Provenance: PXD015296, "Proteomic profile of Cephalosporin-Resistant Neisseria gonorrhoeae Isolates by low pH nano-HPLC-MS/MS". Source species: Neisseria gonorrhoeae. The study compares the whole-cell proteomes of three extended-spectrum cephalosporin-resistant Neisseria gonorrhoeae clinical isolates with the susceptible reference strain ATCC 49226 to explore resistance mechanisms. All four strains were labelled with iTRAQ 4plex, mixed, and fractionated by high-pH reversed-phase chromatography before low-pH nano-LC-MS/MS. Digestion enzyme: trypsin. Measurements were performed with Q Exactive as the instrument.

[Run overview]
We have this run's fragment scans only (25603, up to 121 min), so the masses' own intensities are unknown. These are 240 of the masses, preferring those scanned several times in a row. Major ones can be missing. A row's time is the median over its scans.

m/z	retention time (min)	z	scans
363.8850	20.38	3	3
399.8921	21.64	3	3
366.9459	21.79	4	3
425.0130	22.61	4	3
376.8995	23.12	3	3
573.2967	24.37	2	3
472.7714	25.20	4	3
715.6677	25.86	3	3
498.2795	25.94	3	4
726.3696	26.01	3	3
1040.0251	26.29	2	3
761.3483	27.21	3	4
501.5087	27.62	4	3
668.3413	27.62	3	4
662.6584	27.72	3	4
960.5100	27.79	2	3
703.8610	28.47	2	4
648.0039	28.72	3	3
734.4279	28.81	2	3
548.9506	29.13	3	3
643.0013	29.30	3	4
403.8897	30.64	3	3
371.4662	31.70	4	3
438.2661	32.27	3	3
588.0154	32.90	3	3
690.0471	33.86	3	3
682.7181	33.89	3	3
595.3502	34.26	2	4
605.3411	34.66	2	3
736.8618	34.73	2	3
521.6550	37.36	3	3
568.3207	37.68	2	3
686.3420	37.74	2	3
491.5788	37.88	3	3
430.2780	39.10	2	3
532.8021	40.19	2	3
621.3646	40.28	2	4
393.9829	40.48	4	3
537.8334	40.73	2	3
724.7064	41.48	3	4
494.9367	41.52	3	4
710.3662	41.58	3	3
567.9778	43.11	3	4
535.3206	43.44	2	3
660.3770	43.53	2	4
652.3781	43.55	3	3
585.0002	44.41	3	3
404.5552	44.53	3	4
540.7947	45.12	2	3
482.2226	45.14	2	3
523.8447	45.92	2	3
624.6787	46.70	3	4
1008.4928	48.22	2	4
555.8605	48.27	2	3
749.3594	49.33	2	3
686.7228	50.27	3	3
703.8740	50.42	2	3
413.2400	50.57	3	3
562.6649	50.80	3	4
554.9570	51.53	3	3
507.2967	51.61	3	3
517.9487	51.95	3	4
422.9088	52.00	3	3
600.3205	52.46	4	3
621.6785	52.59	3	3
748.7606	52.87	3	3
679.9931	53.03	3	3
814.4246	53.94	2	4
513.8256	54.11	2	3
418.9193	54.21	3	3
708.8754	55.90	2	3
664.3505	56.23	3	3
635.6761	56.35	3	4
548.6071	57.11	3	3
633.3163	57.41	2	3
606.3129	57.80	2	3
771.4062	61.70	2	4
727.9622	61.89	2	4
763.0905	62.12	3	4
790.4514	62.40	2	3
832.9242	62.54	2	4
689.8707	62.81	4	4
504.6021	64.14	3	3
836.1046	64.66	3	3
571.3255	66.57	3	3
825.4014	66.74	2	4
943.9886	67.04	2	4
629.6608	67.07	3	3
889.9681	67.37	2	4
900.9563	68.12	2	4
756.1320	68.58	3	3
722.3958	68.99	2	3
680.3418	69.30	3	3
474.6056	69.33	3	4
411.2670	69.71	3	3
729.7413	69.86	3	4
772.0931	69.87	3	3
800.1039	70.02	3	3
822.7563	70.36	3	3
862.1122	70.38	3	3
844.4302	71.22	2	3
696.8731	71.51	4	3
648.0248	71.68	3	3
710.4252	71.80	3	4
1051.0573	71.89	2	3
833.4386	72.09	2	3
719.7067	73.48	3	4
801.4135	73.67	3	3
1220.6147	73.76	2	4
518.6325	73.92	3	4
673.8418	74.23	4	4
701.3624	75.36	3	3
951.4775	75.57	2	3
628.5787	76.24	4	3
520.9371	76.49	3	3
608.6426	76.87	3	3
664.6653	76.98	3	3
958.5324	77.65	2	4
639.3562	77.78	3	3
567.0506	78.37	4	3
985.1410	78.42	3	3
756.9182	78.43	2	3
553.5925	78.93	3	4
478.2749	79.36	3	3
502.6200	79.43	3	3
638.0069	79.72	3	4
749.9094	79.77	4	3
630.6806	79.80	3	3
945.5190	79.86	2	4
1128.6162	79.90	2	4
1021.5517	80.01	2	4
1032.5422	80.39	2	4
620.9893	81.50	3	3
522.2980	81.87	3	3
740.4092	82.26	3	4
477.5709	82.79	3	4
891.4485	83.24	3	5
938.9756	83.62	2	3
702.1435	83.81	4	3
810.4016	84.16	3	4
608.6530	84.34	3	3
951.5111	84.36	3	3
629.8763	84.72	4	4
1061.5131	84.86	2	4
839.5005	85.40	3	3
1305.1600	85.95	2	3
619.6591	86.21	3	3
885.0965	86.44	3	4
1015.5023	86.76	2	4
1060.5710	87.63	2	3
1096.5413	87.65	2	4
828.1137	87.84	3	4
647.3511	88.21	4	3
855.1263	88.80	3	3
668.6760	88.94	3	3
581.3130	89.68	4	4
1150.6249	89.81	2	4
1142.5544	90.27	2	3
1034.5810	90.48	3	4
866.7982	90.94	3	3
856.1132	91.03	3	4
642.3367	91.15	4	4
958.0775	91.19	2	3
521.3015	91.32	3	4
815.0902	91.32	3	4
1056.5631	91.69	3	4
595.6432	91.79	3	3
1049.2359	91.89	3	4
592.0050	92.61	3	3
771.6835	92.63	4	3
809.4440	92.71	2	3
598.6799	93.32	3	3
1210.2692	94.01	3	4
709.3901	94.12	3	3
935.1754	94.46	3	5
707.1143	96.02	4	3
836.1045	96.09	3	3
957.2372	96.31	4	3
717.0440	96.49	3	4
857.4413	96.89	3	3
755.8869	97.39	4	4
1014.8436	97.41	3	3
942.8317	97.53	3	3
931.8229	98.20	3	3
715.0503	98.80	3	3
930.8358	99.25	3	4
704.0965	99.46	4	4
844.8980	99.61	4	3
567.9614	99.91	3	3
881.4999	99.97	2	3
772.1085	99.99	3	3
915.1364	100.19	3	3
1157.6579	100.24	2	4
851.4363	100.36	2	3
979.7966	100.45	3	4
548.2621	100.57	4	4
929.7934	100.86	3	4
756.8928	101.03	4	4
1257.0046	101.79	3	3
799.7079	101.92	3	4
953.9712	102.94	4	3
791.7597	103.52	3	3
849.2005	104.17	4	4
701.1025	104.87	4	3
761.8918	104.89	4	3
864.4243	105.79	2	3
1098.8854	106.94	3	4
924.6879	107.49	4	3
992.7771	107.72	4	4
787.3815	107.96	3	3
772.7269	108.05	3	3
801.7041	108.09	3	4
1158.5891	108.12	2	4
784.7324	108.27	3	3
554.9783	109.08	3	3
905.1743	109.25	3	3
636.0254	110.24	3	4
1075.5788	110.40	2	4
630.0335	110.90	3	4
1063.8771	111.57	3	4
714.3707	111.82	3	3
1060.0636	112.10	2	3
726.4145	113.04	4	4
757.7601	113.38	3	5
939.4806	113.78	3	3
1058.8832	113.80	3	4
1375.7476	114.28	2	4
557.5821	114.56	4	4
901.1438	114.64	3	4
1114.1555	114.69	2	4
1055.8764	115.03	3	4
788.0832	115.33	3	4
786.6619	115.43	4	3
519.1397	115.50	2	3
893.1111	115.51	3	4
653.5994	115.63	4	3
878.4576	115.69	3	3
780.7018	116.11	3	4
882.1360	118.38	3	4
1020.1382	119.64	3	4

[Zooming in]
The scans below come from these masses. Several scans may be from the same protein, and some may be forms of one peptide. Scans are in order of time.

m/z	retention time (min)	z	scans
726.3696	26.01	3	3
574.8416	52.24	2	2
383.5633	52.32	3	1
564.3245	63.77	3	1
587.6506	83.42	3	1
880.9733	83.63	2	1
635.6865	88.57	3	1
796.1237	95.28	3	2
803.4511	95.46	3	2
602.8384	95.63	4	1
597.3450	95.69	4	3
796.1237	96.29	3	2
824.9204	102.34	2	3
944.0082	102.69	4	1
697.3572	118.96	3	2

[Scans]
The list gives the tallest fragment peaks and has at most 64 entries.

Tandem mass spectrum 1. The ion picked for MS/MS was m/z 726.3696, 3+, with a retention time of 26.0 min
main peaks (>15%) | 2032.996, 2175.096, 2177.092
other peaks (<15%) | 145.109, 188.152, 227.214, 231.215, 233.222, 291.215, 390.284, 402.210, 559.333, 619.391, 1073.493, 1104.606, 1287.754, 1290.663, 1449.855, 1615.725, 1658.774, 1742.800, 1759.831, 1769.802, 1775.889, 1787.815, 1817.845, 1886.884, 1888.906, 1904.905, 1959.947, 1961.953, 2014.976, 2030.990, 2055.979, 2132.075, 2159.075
Ions assigned: no ion series assigned
Best match: unknown

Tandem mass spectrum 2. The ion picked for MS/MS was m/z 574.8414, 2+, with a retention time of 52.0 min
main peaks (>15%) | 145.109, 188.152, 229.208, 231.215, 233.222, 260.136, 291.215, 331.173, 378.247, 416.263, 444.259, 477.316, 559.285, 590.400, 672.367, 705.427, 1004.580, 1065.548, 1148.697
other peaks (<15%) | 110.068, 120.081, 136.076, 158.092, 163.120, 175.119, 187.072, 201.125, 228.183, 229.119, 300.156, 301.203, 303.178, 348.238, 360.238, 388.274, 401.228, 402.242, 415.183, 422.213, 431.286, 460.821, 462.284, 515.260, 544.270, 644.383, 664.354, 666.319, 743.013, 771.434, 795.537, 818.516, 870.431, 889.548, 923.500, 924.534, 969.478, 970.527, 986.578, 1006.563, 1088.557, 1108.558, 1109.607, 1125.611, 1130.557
Ions assigned: 291.215 y1; 378.247 y2; 477.316 y3; 590.400 y4; 705.427 y5; 818.516 y6; 889.548 y7; 260.136 b1; 331.173 b2; 444.259 b3; 559.285 b4; 672.367 b5; 771.434 b6; 360.238 y2-H2O; 303.178 a2; 416.263 a3; 201.125 int LD-CO; 229.119 int LD; 300.156 int ALD; 145.109 cleaved tag
Best match: [iTRAQ4plex]-DALDLVSK[iTRAQ4plex]
Est. probability: 0.99

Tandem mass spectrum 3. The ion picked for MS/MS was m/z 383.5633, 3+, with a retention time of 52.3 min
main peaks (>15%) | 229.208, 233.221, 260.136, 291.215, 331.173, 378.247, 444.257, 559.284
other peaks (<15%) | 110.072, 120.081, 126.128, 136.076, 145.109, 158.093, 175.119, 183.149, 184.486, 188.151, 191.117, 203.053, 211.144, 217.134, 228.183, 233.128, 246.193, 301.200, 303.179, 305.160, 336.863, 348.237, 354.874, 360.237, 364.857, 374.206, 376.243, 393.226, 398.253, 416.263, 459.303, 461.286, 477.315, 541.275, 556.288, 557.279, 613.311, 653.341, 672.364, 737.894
Same neutral mass as scan 2, in a different charge state and at about the same time. The peaks in common include that scan's b1, b2, b3, b4, b5, y1, y2 and y3.
Ions assigned: 291.215 y1; 378.247 y2; 477.315 y3; 260.136 b1; 331.173 b2; 444.257 b3; 559.284 b4; 672.364 b5; 360.237 y2-H2O; 459.303 y3-H2O; 541.275 b4-H2O; 303.179 a2; 416.263 a3; 145.109 cleaved tag
Best match: [iTRAQ4plex]-DALDLVSK[iTRAQ4plex]
Est. probability: 0.99

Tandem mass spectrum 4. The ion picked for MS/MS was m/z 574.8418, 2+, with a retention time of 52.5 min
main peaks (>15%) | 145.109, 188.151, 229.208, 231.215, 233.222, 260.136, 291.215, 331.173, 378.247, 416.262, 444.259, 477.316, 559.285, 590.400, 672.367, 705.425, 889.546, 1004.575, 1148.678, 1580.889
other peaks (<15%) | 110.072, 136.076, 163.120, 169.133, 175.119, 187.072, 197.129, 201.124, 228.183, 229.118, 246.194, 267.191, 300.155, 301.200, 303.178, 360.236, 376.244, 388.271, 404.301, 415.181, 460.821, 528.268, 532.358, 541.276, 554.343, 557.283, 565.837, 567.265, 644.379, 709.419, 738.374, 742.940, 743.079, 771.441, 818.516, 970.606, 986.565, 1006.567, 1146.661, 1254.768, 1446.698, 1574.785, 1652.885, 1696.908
The same precursor as scan 2. Shared peaks include that scan's b6, y1, y2, y3, y4, y5, y6 and y7.
Ions assigned: 291.215 y1; 378.247 y2; 477.316 y3; 590.400 y4; 705.425 y5; 818.516 y6; 889.546 y7; 260.136 b1; 331.173 b2; 444.259 b3; 559.285 b4; 672.367 b5; 771.441 b6; 360.236 y2-H2O; 541.276 b4-H2O; 303.178 a2; 416.262 a3; 644.379 a5; 565.837 precursor-H2O^2+; 1148.678 precursor; 201.124 int LD-CO; 229.118 int LD; 300.155 int ALD; 145.109 cleaved tag
Best match: [iTRAQ4plex]-DALDLVSK[iTRAQ4plex]
Est. probability: 0.99

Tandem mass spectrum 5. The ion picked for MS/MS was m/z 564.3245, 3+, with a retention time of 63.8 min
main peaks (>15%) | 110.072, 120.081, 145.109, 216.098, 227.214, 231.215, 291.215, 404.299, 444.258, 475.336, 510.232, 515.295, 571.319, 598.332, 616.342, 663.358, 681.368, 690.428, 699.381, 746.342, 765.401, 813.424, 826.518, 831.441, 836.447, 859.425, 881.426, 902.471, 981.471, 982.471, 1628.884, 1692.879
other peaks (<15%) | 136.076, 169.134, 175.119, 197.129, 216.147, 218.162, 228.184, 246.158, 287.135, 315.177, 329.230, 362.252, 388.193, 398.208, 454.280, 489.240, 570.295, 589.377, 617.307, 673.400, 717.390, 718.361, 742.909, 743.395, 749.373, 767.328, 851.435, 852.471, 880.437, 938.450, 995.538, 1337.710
Ions assigned: 291.215 y1; 404.299 y2; 475.336 y3; 589.377 y4; 690.428 y5; 216.147 b1; 329.230 b2; 444.258 b3; 515.295 b4; 616.342 b5; 717.390 b6; 831.441 b7; 902.471 b8; 673.400 y5-NH3; 598.332 b5-H2O; 699.381 b6-H2O; 813.424 b7-H2O; 287.135 int TNA; 145.109 cleaved tag
Best match: [iTRAQ4plex]-ALDATTNAVTNALK[iTRAQ4plex]
Est. probability: 0.99

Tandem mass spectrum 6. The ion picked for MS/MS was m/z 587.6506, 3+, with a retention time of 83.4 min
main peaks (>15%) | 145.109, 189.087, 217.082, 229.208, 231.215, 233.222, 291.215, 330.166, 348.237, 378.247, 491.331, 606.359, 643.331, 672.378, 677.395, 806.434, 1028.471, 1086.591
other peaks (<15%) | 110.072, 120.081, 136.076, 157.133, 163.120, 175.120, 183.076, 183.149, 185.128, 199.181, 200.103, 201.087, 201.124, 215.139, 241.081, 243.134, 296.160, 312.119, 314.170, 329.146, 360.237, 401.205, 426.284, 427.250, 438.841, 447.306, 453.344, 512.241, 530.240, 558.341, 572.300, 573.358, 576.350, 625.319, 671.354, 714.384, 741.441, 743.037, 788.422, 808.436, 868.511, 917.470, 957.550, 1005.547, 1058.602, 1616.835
Ions assigned: 291.215 y1; 378.247 y2; 491.331 y3; 606.359 y4; 677.395 y5; 806.434 y6; 217.082 b2; 330.166 b3; 643.331 b6; 360.237 y2-H2O; 788.422 y6-H2O; 917.470 y7-NH3; 625.319 b6-H2O; 189.087 a2; 157.133 int AI-CO; 183.076 int EA-H2O; 185.128 int AI; 200.103 int AQ; 201.087 int EA; 201.124 int IS; 215.139 int EL-CO; 243.134 int EL; 296.160 int IEA-H2O; 314.170 int IEA; 329.146 int AQE; 145.109 cleaved tag
Best match: SELIEAIAQEADISK[iTRAQ4plex]
Est. probability: 0.99

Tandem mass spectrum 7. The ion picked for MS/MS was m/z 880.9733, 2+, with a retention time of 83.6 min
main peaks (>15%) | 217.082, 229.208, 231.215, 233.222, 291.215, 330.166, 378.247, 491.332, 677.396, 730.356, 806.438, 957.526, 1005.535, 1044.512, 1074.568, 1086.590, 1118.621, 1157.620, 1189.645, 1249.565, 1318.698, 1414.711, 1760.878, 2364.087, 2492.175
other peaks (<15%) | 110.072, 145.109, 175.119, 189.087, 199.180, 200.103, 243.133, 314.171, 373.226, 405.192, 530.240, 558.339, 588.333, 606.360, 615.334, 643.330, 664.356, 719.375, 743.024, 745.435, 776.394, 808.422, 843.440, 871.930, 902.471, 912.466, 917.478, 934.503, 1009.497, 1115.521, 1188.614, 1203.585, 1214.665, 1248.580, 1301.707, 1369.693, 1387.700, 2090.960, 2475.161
Same neutral mass as scan 6, at another charge and at about the same time. The peaks in common include scan 6's b3, b6, y1, y2, y3, y4, y5 and y6.
Ions assigned: 291.215 y1; 378.247 y2; 491.332 y3; 606.360 y4; 677.396 y5; 806.438 y6; 934.503 y7; 1005.535 y8; 1118.621 y9; 1189.645 y10; 1318.698 y11; 217.082 b2; 330.166 b3; 643.330 b6; 917.478 y7-NH3; 189.087 a2; 615.334 a6; 314.171 int IEA; 145.109 cleaved tag
Best match: SELIEAIAQEADISK[iTRAQ4plex]
Est. probability: 0.99

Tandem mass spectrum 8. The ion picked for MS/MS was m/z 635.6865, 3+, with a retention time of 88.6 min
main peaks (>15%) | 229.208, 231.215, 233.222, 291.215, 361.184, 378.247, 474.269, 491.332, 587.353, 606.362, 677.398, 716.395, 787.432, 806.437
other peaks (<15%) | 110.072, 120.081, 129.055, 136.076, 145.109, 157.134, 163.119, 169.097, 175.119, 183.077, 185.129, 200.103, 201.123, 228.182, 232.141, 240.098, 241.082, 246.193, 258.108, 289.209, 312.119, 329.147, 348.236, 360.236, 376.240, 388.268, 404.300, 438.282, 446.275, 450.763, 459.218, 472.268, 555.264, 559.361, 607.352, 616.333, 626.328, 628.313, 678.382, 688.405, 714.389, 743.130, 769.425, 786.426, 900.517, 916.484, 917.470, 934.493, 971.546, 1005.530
Against scan 7, the neutral mass is about 144.11 Da heavier. Recurring here: scan 7's y1, y2, y3, y4, y5, y6, y7 and y8. Shifted by that mass: that scan's b2 to 361.184, b3 to 474.269, b6 to 787.432.
Ions assigned: 291.215 y1; 378.247 y2; 491.332 y3; 606.362 y4; 677.398 y5; 806.437 y6; 934.493 y7; 1005.530 y8; 232.141 b1; 361.184 b2; 474.269 b3; 587.353 b4; 716.395 b5; 787.432 b6; 900.517 b7; 971.546 b8; 360.236 y2-H2O; 916.484 y7-H2O; 917.470 y7-NH3; 769.425 b6-H2O; 446.275 a3; 559.361 a4; 688.405 a5; 157.134 int AI-CO; 185.129 int AI; 200.103 int AQ; 201.123 int IS; 240.098 int QE-H2O; 258.108 int QE; 329.147 int AQE; 145.109 cleaved tag
Best match: [iTRAQ4plex]-SELIEAIAQEADISK[iTRAQ4plex]
Est. probability: 0.99

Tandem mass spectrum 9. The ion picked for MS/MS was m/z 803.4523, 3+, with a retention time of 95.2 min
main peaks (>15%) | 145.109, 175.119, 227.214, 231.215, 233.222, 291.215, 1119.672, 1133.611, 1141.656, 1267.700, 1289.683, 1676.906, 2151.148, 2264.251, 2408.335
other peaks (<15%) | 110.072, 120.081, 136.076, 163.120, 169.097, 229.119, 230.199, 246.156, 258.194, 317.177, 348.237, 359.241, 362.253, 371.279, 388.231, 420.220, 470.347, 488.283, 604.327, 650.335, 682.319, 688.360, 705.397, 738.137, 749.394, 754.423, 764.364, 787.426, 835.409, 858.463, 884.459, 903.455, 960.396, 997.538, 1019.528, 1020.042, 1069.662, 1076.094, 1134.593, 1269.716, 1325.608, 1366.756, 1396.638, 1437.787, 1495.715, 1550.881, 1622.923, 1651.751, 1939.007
Ions assigned: 175.119 y1; 246.156 y2; 359.241 y3; 488.283 y4; 688.360 y6; 787.426 y7; 858.463 y8; 1267.700 y12; 1676.906 y14; 1939.007 y16; 1019.528 y17^2+; 2151.148 y18; 1076.094 y18^2+; 258.194 b1; 371.279 b2; 470.347 b3; 1141.656 b7; 1366.756 b9; 1437.787 b10; 1550.881 b11; 230.199 a1; 2408.335 precursor; 120.081 imm. F; 145.109 cleaved tag
Best match: [iTRAQ4plex]-LIVFDK[iTRAQ4plex]DPQAIAVAEELAR and a sodium ion in place of a proton (+21.982 Da), position not fixed by the fragments
Est. probability: 0.90

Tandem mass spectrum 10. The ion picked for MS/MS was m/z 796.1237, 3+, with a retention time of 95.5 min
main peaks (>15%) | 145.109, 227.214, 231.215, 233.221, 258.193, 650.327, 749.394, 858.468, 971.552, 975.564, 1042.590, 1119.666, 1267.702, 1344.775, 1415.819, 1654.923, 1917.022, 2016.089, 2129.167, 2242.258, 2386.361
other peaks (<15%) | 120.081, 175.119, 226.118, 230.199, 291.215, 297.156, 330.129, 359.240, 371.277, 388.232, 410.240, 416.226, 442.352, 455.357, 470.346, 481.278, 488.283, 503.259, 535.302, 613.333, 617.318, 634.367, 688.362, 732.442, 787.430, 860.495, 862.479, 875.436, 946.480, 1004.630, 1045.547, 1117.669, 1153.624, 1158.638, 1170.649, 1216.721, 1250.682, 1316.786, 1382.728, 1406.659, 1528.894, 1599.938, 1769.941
Compared with scan 9, the neutral mass is about 21.99 Da lighter. Shared peaks include scan 9's b3, y1, y3, y4, y6, y7, y8 and y12. Shifted by that mass: scan 9's b7 to 1119.666, b9 to 1344.775, b10 to 1415.819, b11 to 1528.894, y14 to 1654.923.
Ions assigned: 175.119 y1; 359.240 y3; 488.283 y4; 688.362 y6; 787.430 y7; 858.468 y8; 971.552 y9; 1042.590 y10; 1170.649 y11; 1267.702 y12; 1382.728 y13; 1654.923 y14; 1769.941 y15; 1917.022 y16; 2016.089 y17; 2129.167 y18; 258.193 b1; 371.277 b2; 470.346 b3; 732.442 b5; 1004.630 b6; 1119.666 b7; 1216.721 b8; 1344.775 b9; 1415.819 b10; 1528.894 b11; 1599.938 b12; 1153.624 y11-NH3; 1250.682 y12-NH3; 230.199 a1; 442.352 a3; 1316.786 a9; 2386.361 precursor; 226.118 int PQ; 297.156 int PQA; 330.129 int AEE; 388.232 int DK[iTRAQ4plex]; 410.240 int PQAI; 481.278 int PQAIA; 503.259 int DK[iTRAQ4plex]D; 535.302 int FDK[iTRAQ4plex]; 634.367 int VFDK[iTRAQ4plex]; 650.327 int FDK[iTRAQ4plex]D; 120.081 imm. F; 145.109 cleaved tag
Best match: [iTRAQ4plex]-LIVFDK[iTRAQ4plex]DPQAIAVAEELAR
Est. probability: 0.99

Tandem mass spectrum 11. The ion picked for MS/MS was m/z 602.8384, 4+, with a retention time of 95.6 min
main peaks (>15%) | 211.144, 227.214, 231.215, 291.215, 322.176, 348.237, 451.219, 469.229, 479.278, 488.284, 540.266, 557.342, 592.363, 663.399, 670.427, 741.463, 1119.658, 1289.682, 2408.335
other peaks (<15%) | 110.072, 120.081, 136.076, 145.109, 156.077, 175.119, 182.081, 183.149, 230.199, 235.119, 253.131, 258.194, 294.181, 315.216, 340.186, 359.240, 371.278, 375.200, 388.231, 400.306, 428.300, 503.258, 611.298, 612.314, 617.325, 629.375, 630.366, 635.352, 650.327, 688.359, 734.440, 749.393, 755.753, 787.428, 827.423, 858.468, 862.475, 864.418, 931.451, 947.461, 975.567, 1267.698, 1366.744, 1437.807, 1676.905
Ions assigned: 175.119 y1; 359.240 y3; 488.284 y4; 617.325 y5; 688.359 y6; 787.428 y7; 858.468 y8; 1267.698 y12; 1676.905 y14; 258.194 b1; 371.278 b2; 1366.744 b9; 1437.807 b10; 230.199 a1; 2408.335 precursor; 120.081 imm. F; 145.109 cleaved tag
Best match: [iTRAQ4plex]-LIVFDK[iTRAQ4plex]DPQAIAVAEELAR + a sodium ion in place of a proton (+21.982 Da) (site open)
Est. probability: 0.40

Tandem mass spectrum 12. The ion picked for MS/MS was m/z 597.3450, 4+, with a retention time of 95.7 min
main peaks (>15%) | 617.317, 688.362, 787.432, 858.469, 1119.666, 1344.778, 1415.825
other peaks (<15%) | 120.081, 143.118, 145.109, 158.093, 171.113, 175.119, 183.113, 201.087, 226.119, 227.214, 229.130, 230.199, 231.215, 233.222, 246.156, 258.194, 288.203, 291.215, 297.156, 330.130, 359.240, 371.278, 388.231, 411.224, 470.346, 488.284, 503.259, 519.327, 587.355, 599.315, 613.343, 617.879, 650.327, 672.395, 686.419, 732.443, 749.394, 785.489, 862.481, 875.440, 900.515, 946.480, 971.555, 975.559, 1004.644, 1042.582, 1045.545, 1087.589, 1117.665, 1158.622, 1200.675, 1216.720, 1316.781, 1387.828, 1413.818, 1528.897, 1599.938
The same neutral mass as scan 10, in a different charge state and at about the same time. The peaks in common include scan 10's y1, y3, y4, y6, y7, y8, y9 and y10.
Ions assigned: 175.119 y1; 246.156 y2; 359.240 y3; 488.284 y4; 688.362 y6; 787.432 y7; 858.469 y8; 971.555 y9; 1042.582 y10; 258.194 b1; 371.278 b2; 470.346 b3; 732.443 b5; 1004.644 b6; 1119.666 b7; 1216.720 b8; 1344.778 b9; 1415.825 b10; 1528.897 b11; 1599.938 b12; 158.093 y1-NH3; 229.130 y2-NH3; 599.315 y5-H2O; 230.199 a1; 1316.781 a9; 1387.828 a10; 143.118 int AV-CO; 171.113 int AV; 201.087 int AE; 226.119 int PQ; 297.156 int PQA; 330.130 int AEE; 388.231 int DK[iTRAQ4plex]; 503.259 int DK[iTRAQ4plex]D; 613.343 int K[iTRAQ4plex]DPQ; 650.327 int FDK[iTRAQ4plex]D; 120.081 imm. F; 145.109 cleaved tag
Best match: [iTRAQ4plex]-LIVFDK[iTRAQ4plex]DPQAIAVAEELAR
Est. probability: 0.99

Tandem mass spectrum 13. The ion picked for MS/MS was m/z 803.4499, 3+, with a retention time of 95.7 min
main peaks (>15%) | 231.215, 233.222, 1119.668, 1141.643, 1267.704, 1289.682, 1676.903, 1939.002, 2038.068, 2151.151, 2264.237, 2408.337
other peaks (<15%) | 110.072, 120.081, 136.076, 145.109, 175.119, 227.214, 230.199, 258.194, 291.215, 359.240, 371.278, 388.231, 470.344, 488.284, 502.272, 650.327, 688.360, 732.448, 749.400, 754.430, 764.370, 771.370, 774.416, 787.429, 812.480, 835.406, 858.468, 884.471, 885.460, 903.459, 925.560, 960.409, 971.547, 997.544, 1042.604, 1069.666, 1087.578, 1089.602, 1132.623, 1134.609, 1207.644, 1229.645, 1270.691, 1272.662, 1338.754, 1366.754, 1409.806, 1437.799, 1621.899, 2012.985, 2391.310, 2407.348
Ions assigned: no ion series assigned
Best match: unknown

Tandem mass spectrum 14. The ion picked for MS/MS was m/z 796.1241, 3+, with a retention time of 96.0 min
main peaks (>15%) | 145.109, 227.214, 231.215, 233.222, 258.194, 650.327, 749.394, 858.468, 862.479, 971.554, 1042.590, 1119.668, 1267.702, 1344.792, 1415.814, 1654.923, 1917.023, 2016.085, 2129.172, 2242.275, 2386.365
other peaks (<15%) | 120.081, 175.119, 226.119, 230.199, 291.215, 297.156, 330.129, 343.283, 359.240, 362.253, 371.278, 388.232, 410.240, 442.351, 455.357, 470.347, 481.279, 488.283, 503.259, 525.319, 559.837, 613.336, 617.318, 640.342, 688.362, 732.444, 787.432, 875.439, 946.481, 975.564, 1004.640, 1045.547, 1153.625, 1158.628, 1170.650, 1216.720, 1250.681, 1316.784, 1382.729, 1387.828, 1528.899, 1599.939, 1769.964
Same neutral mass as scan 12, at another charge and at about the same time. The peaks in common include that scan's y1, y3, y4, y6, y7, y8, y9 and y10.
Ions assigned: 175.119 y1; 359.240 y3; 488.283 y4; 688.362 y6; 787.432 y7; 858.468 y8; 971.554 y9; 1042.590 y10; 1170.650 y11; 1267.702 y12; 1382.729 y13; 1654.923 y14; 1769.964 y15; 1917.023 y16; 2016.085 y17; 2129.172 y18; 258.194 b1; 371.278 b2; 470.347 b3; 732.444 b5; 1004.640 b6; 1119.668 b7; 1216.720 b8; 1415.814 b10; 1528.899 b11; 1599.939 b12; 1153.625 y11-NH3; 1250.681 y12-NH3; 230.199 a1; 343.283 a2; 442.351 a3; 1387.828 a10; 2386.365 precursor; 226.119 int PQ; 297.156 int PQA; 330.129 int AEE; 388.232 int DK[iTRAQ4plex]; 410.240 int PQAI; 481.279 int PQAIA; 503.259 int DK[iTRAQ4plex]D; 650.327 int FDK[iTRAQ4plex]D; 120.081 imm. F; 145.109 cleaved tag
Best match: [iTRAQ4plex]-LIVFDK[iTRAQ4plex]DPQAIAVAEELAR
Est. probability: 0.99

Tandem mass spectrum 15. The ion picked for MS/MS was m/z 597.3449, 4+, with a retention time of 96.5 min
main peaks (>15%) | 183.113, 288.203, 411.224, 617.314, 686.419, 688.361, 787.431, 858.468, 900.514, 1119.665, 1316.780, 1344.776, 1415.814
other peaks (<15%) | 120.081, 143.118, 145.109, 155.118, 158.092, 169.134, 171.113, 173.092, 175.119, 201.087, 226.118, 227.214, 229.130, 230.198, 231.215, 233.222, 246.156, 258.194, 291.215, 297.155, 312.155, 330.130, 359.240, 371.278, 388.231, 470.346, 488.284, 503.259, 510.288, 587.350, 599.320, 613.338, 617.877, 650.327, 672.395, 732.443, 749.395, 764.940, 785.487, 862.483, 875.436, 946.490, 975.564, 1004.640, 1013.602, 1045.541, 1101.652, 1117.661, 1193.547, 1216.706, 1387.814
Same neutral mass as scan 14, in a different charge state and at about the same time. Recurring here: scan 14's b7, b10, y1, y3, y4, y6, y7 and y8.
Ions assigned: 175.119 y1; 246.156 y2; 359.240 y3; 488.284 y4; 688.361 y6; 787.431 y7; 858.468 y8; 258.194 b1; 371.278 b2; 470.346 b3; 732.443 b5; 1004.640 b6; 1119.665 b7; 1344.776 b9; 1415.814 b10; 158.092 y1-NH3; 229.130 y2-NH3; 599.320 y5-H2O; 1101.652 b7-H2O; 230.198 a1; 1316.780 a9; 1387.814 a10; 143.118 int AV-CO; 171.113 int AV; 173.092 int AE-CO; 201.087 int AE; 226.118 int PQ; 297.155 int PQA; 330.130 int AEE; 388.231 int DK[iTRAQ4plex]; 503.259 int DK[iTRAQ4plex]D; 613.338 int K[iTRAQ4plex]DPQ; 650.327 int FDK[iTRAQ4plex]D; 120.081 imm. F; 145.109 cleaved tag
Best match: [iTRAQ4plex]-LIVFDK[iTRAQ4plex]DPQAIAVAEELAR
Est. probability: 0.99

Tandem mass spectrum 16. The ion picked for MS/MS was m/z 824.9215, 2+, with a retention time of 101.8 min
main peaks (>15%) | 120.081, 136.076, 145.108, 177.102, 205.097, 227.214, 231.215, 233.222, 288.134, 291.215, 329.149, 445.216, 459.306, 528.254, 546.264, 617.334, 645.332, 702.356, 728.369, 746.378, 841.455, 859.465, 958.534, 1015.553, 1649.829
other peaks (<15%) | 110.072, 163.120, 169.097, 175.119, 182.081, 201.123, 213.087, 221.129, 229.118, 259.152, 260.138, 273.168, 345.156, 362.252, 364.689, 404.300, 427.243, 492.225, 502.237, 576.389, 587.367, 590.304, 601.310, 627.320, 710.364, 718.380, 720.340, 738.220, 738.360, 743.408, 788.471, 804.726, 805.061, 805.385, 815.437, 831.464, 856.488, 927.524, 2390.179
Ions assigned: 182.081 y1; 329.149 y2; 273.168 b1; 445.216 b3; 546.264 b4; 645.332 b5; 746.378 b6; 859.465 b7; 958.534 b8; 1015.553 b9; 528.254 b4-H2O; 627.320 b5-H2O; 728.369 b6-H2O; 841.455 b7-H2O; 617.334 a5; 718.380 a6; 831.464 a7; 177.102 int GF-CO; 201.123 int TV; 205.097 int GF; 120.081 imm. F; 136.076 imm. Y; 145.108 cleaved tag
Best match: [iTRAQ4plex]-QGDTVTLVGFGTFY
Est. probability: 0.99

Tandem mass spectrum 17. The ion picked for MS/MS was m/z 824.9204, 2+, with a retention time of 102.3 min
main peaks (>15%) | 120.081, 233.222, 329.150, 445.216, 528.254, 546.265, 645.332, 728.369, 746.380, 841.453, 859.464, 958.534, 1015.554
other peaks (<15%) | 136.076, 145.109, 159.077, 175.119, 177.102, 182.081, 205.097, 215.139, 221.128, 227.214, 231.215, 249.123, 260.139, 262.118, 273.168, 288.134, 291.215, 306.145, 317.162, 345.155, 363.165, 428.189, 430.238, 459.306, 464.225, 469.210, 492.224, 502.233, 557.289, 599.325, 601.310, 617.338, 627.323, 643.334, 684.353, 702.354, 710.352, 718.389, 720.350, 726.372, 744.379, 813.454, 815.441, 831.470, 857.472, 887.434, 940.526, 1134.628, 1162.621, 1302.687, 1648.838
The same precursor as scan 16. Shared peaks include that scan's b4, b5, b6, b7, b8, b9, y1 and y2.
Ions assigned: 182.081 y1; 329.150 y2; 273.168 b1; 445.216 b3; 546.265 b4; 645.332 b5; 746.380 b6; 859.464 b7; 958.534 b8; 1015.554 b9; 1162.621 b10; 469.210 y4-H2O; 428.189 b3-NH3; 528.254 b4-H2O; 627.323 b5-H2O; 728.369 b6-H2O; 841.453 b7-H2O; 940.526 b8-H2O; 1302.687 b12-H2O; 617.338 a5; 718.389 a6; 831.470 a7; 1134.628 a10; 1648.838 precursor; 159.077 int GT; 177.102 int GF-CO; 205.097 int GF; 215.139 int TL; 221.128 int TF-CO; 249.123 int TF; 262.118 int GFG; 288.134 int FGT-H2O; 306.145 int FGT; 363.165 int GFGT; 120.081 imm. F; 136.076 imm. Y; 145.109 cleaved tag
Best match: [iTRAQ4plex]-QGDTVTLVGFGTFY
Est. probability: 0.99

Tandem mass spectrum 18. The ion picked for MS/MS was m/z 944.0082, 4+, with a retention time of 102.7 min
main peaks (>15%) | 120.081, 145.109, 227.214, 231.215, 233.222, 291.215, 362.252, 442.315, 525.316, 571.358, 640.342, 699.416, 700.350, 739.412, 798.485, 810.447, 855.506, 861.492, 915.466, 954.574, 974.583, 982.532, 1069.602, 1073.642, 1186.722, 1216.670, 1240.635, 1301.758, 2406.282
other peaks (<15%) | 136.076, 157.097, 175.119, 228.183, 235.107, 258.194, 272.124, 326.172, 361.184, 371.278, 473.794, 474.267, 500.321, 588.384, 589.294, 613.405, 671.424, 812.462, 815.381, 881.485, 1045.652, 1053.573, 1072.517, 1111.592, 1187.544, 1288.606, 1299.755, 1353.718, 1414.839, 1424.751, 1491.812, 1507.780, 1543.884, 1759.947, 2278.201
Ions assigned: no ion series assigned
Best match: not identified
A peptide near this m/z would explain some peaks: [iTRAQ4plex]-LLAEQVGVDFFPSDTNQK[iTRAQ4plex]PVEIATAAVDYAK[iTRAQ4plex] (4+), giving 291.215 y1; 362.252 y2; 371.278 b2; 442.315 b3; 525.316 y3; 571.358 b4; 640.342 y4; 699.416 b5; 739.412 y5; 798.485 b6; 810.447 y6; 855.506 b7; 881.485 y7; 954.574 b8; 982.532 y8; 1053.573 y9; 1069.602 b9; 1216.670 b10; 1491.812 y13; 2278.201 b18; 2406.282 y20

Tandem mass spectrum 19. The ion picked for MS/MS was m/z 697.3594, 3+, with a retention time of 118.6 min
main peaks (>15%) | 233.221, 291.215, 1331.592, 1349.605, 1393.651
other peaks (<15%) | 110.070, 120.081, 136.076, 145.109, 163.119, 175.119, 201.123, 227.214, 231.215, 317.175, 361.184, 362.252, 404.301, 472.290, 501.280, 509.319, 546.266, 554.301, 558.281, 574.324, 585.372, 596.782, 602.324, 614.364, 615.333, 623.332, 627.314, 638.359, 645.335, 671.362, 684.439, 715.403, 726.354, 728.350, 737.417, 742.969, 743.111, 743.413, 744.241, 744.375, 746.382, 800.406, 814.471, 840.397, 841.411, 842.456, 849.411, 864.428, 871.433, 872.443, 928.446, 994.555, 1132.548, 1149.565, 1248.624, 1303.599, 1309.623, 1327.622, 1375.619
Against scan 16, this peptide measures about 441.23 Da heavier. The peaks in common include that scan's b4, b5 and b6.
Ions assigned: 175.119 y1; 361.184 y3; 871.433 y7; 928.446 y8; 1132.548 y10; 546.266 b4; 645.335 b5; 746.382 b6; 872.443 y16-NH3^2+; 120.081 imm. F; 136.076 imm. Y; 145.109 cleaved tag
Best match: [iTRAQ4plex]-QGDTVTLVGFGTFYVGER
Est. probability: 0.90

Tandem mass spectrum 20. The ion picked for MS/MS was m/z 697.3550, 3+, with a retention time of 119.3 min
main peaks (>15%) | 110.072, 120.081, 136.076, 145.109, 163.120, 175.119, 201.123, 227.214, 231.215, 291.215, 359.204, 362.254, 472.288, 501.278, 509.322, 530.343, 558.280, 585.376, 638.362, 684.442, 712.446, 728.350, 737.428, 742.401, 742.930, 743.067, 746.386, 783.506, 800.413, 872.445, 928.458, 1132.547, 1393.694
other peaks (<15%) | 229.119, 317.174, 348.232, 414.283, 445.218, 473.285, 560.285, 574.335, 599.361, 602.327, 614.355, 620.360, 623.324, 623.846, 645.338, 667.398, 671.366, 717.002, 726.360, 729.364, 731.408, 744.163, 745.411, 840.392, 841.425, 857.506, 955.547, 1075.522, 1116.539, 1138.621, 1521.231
Same precursor as scan 19. Recurring here: that scan's b5, b6, y1, y8 and y10.
Ions assigned: 175.119 y1; 623.324 y5; 928.458 y8; 1075.522 y9; 1132.547 y10; 445.218 b3; 645.338 b5; 746.386 b6; 872.445 y16-NH3^2+; 729.364 b6-NH3; 120.081 imm. F; 136.076 imm. Y; 145.109 cleaved tag
Best match: [iTRAQ4plex]-QGDTVTLVGFGTFYVGER
Est. probability: 0.70

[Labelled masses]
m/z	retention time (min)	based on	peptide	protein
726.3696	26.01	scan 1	unknown	-
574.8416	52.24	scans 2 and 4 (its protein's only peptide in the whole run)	[iTRAQ4plex]-DALDLVSK[iTRAQ4plex]	recJ (rests on one peptide)
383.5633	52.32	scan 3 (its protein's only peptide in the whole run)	[iTRAQ4plex]-DALDLVSK[iTRAQ4plex]	recJ (rests on one peptide)
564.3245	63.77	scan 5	[iTRAQ4plex]-ALDATTNAVTNALK[iTRAQ4plex]	hupB
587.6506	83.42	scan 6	SELIEAIAQEADISK[iTRAQ4plex]	hupB
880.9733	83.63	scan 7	SELIEAIAQEADISK[iTRAQ4plex]	hupB
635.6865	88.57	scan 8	[iTRAQ4plex]-SELIEAIAQEADISK[iTRAQ4plex]	hupB
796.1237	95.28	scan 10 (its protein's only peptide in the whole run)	[iTRAQ4plex]-LIVFDK[iTRAQ4plex]DPQAIAVAEELAR	rsmH (rests on one peptide)
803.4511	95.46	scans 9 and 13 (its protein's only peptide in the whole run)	[iTRAQ4plex]-LIVFDK[iTRAQ4plex]DPQAIAVAEELAR, carrying a sodium ion in place of a proton (+21.982 Da) at an undetermined site	rsmH (rests on one peptide)
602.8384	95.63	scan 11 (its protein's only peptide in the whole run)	[iTRAQ4plex]-LIVFDK[iTRAQ4plex]DPQAIAVAEELAR, carrying a sodium ion in place of a proton (+21.982 Da) at an undetermined site (only a guess)	rsmH, if the peptide is right (rests on one peptide)
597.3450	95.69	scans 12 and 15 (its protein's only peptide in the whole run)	[iTRAQ4plex]-LIVFDK[iTRAQ4plex]DPQAIAVAEELAR	rsmH (rests on one peptide)
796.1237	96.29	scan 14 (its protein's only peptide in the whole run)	[iTRAQ4plex]-LIVFDK[iTRAQ4plex]DPQAIAVAEELAR	rsmH (rests on one peptide)
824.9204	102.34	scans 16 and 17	[iTRAQ4plex]-QGDTVTLVGFGTFY	hupB
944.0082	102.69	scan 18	unknown	-
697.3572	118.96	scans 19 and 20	[iTRAQ4plex]-QGDTVTLVGFGTFYVGER	hupB

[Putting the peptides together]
- Scans 5, 6, 7, 8, 16, 17 and 19: 4 peptides of DNA-binding protein Hu (hupB, A0A1D3EDV5). These scans cover residues 4-18 and 24-55 of its 89 residues. Scan 20 may belong here too.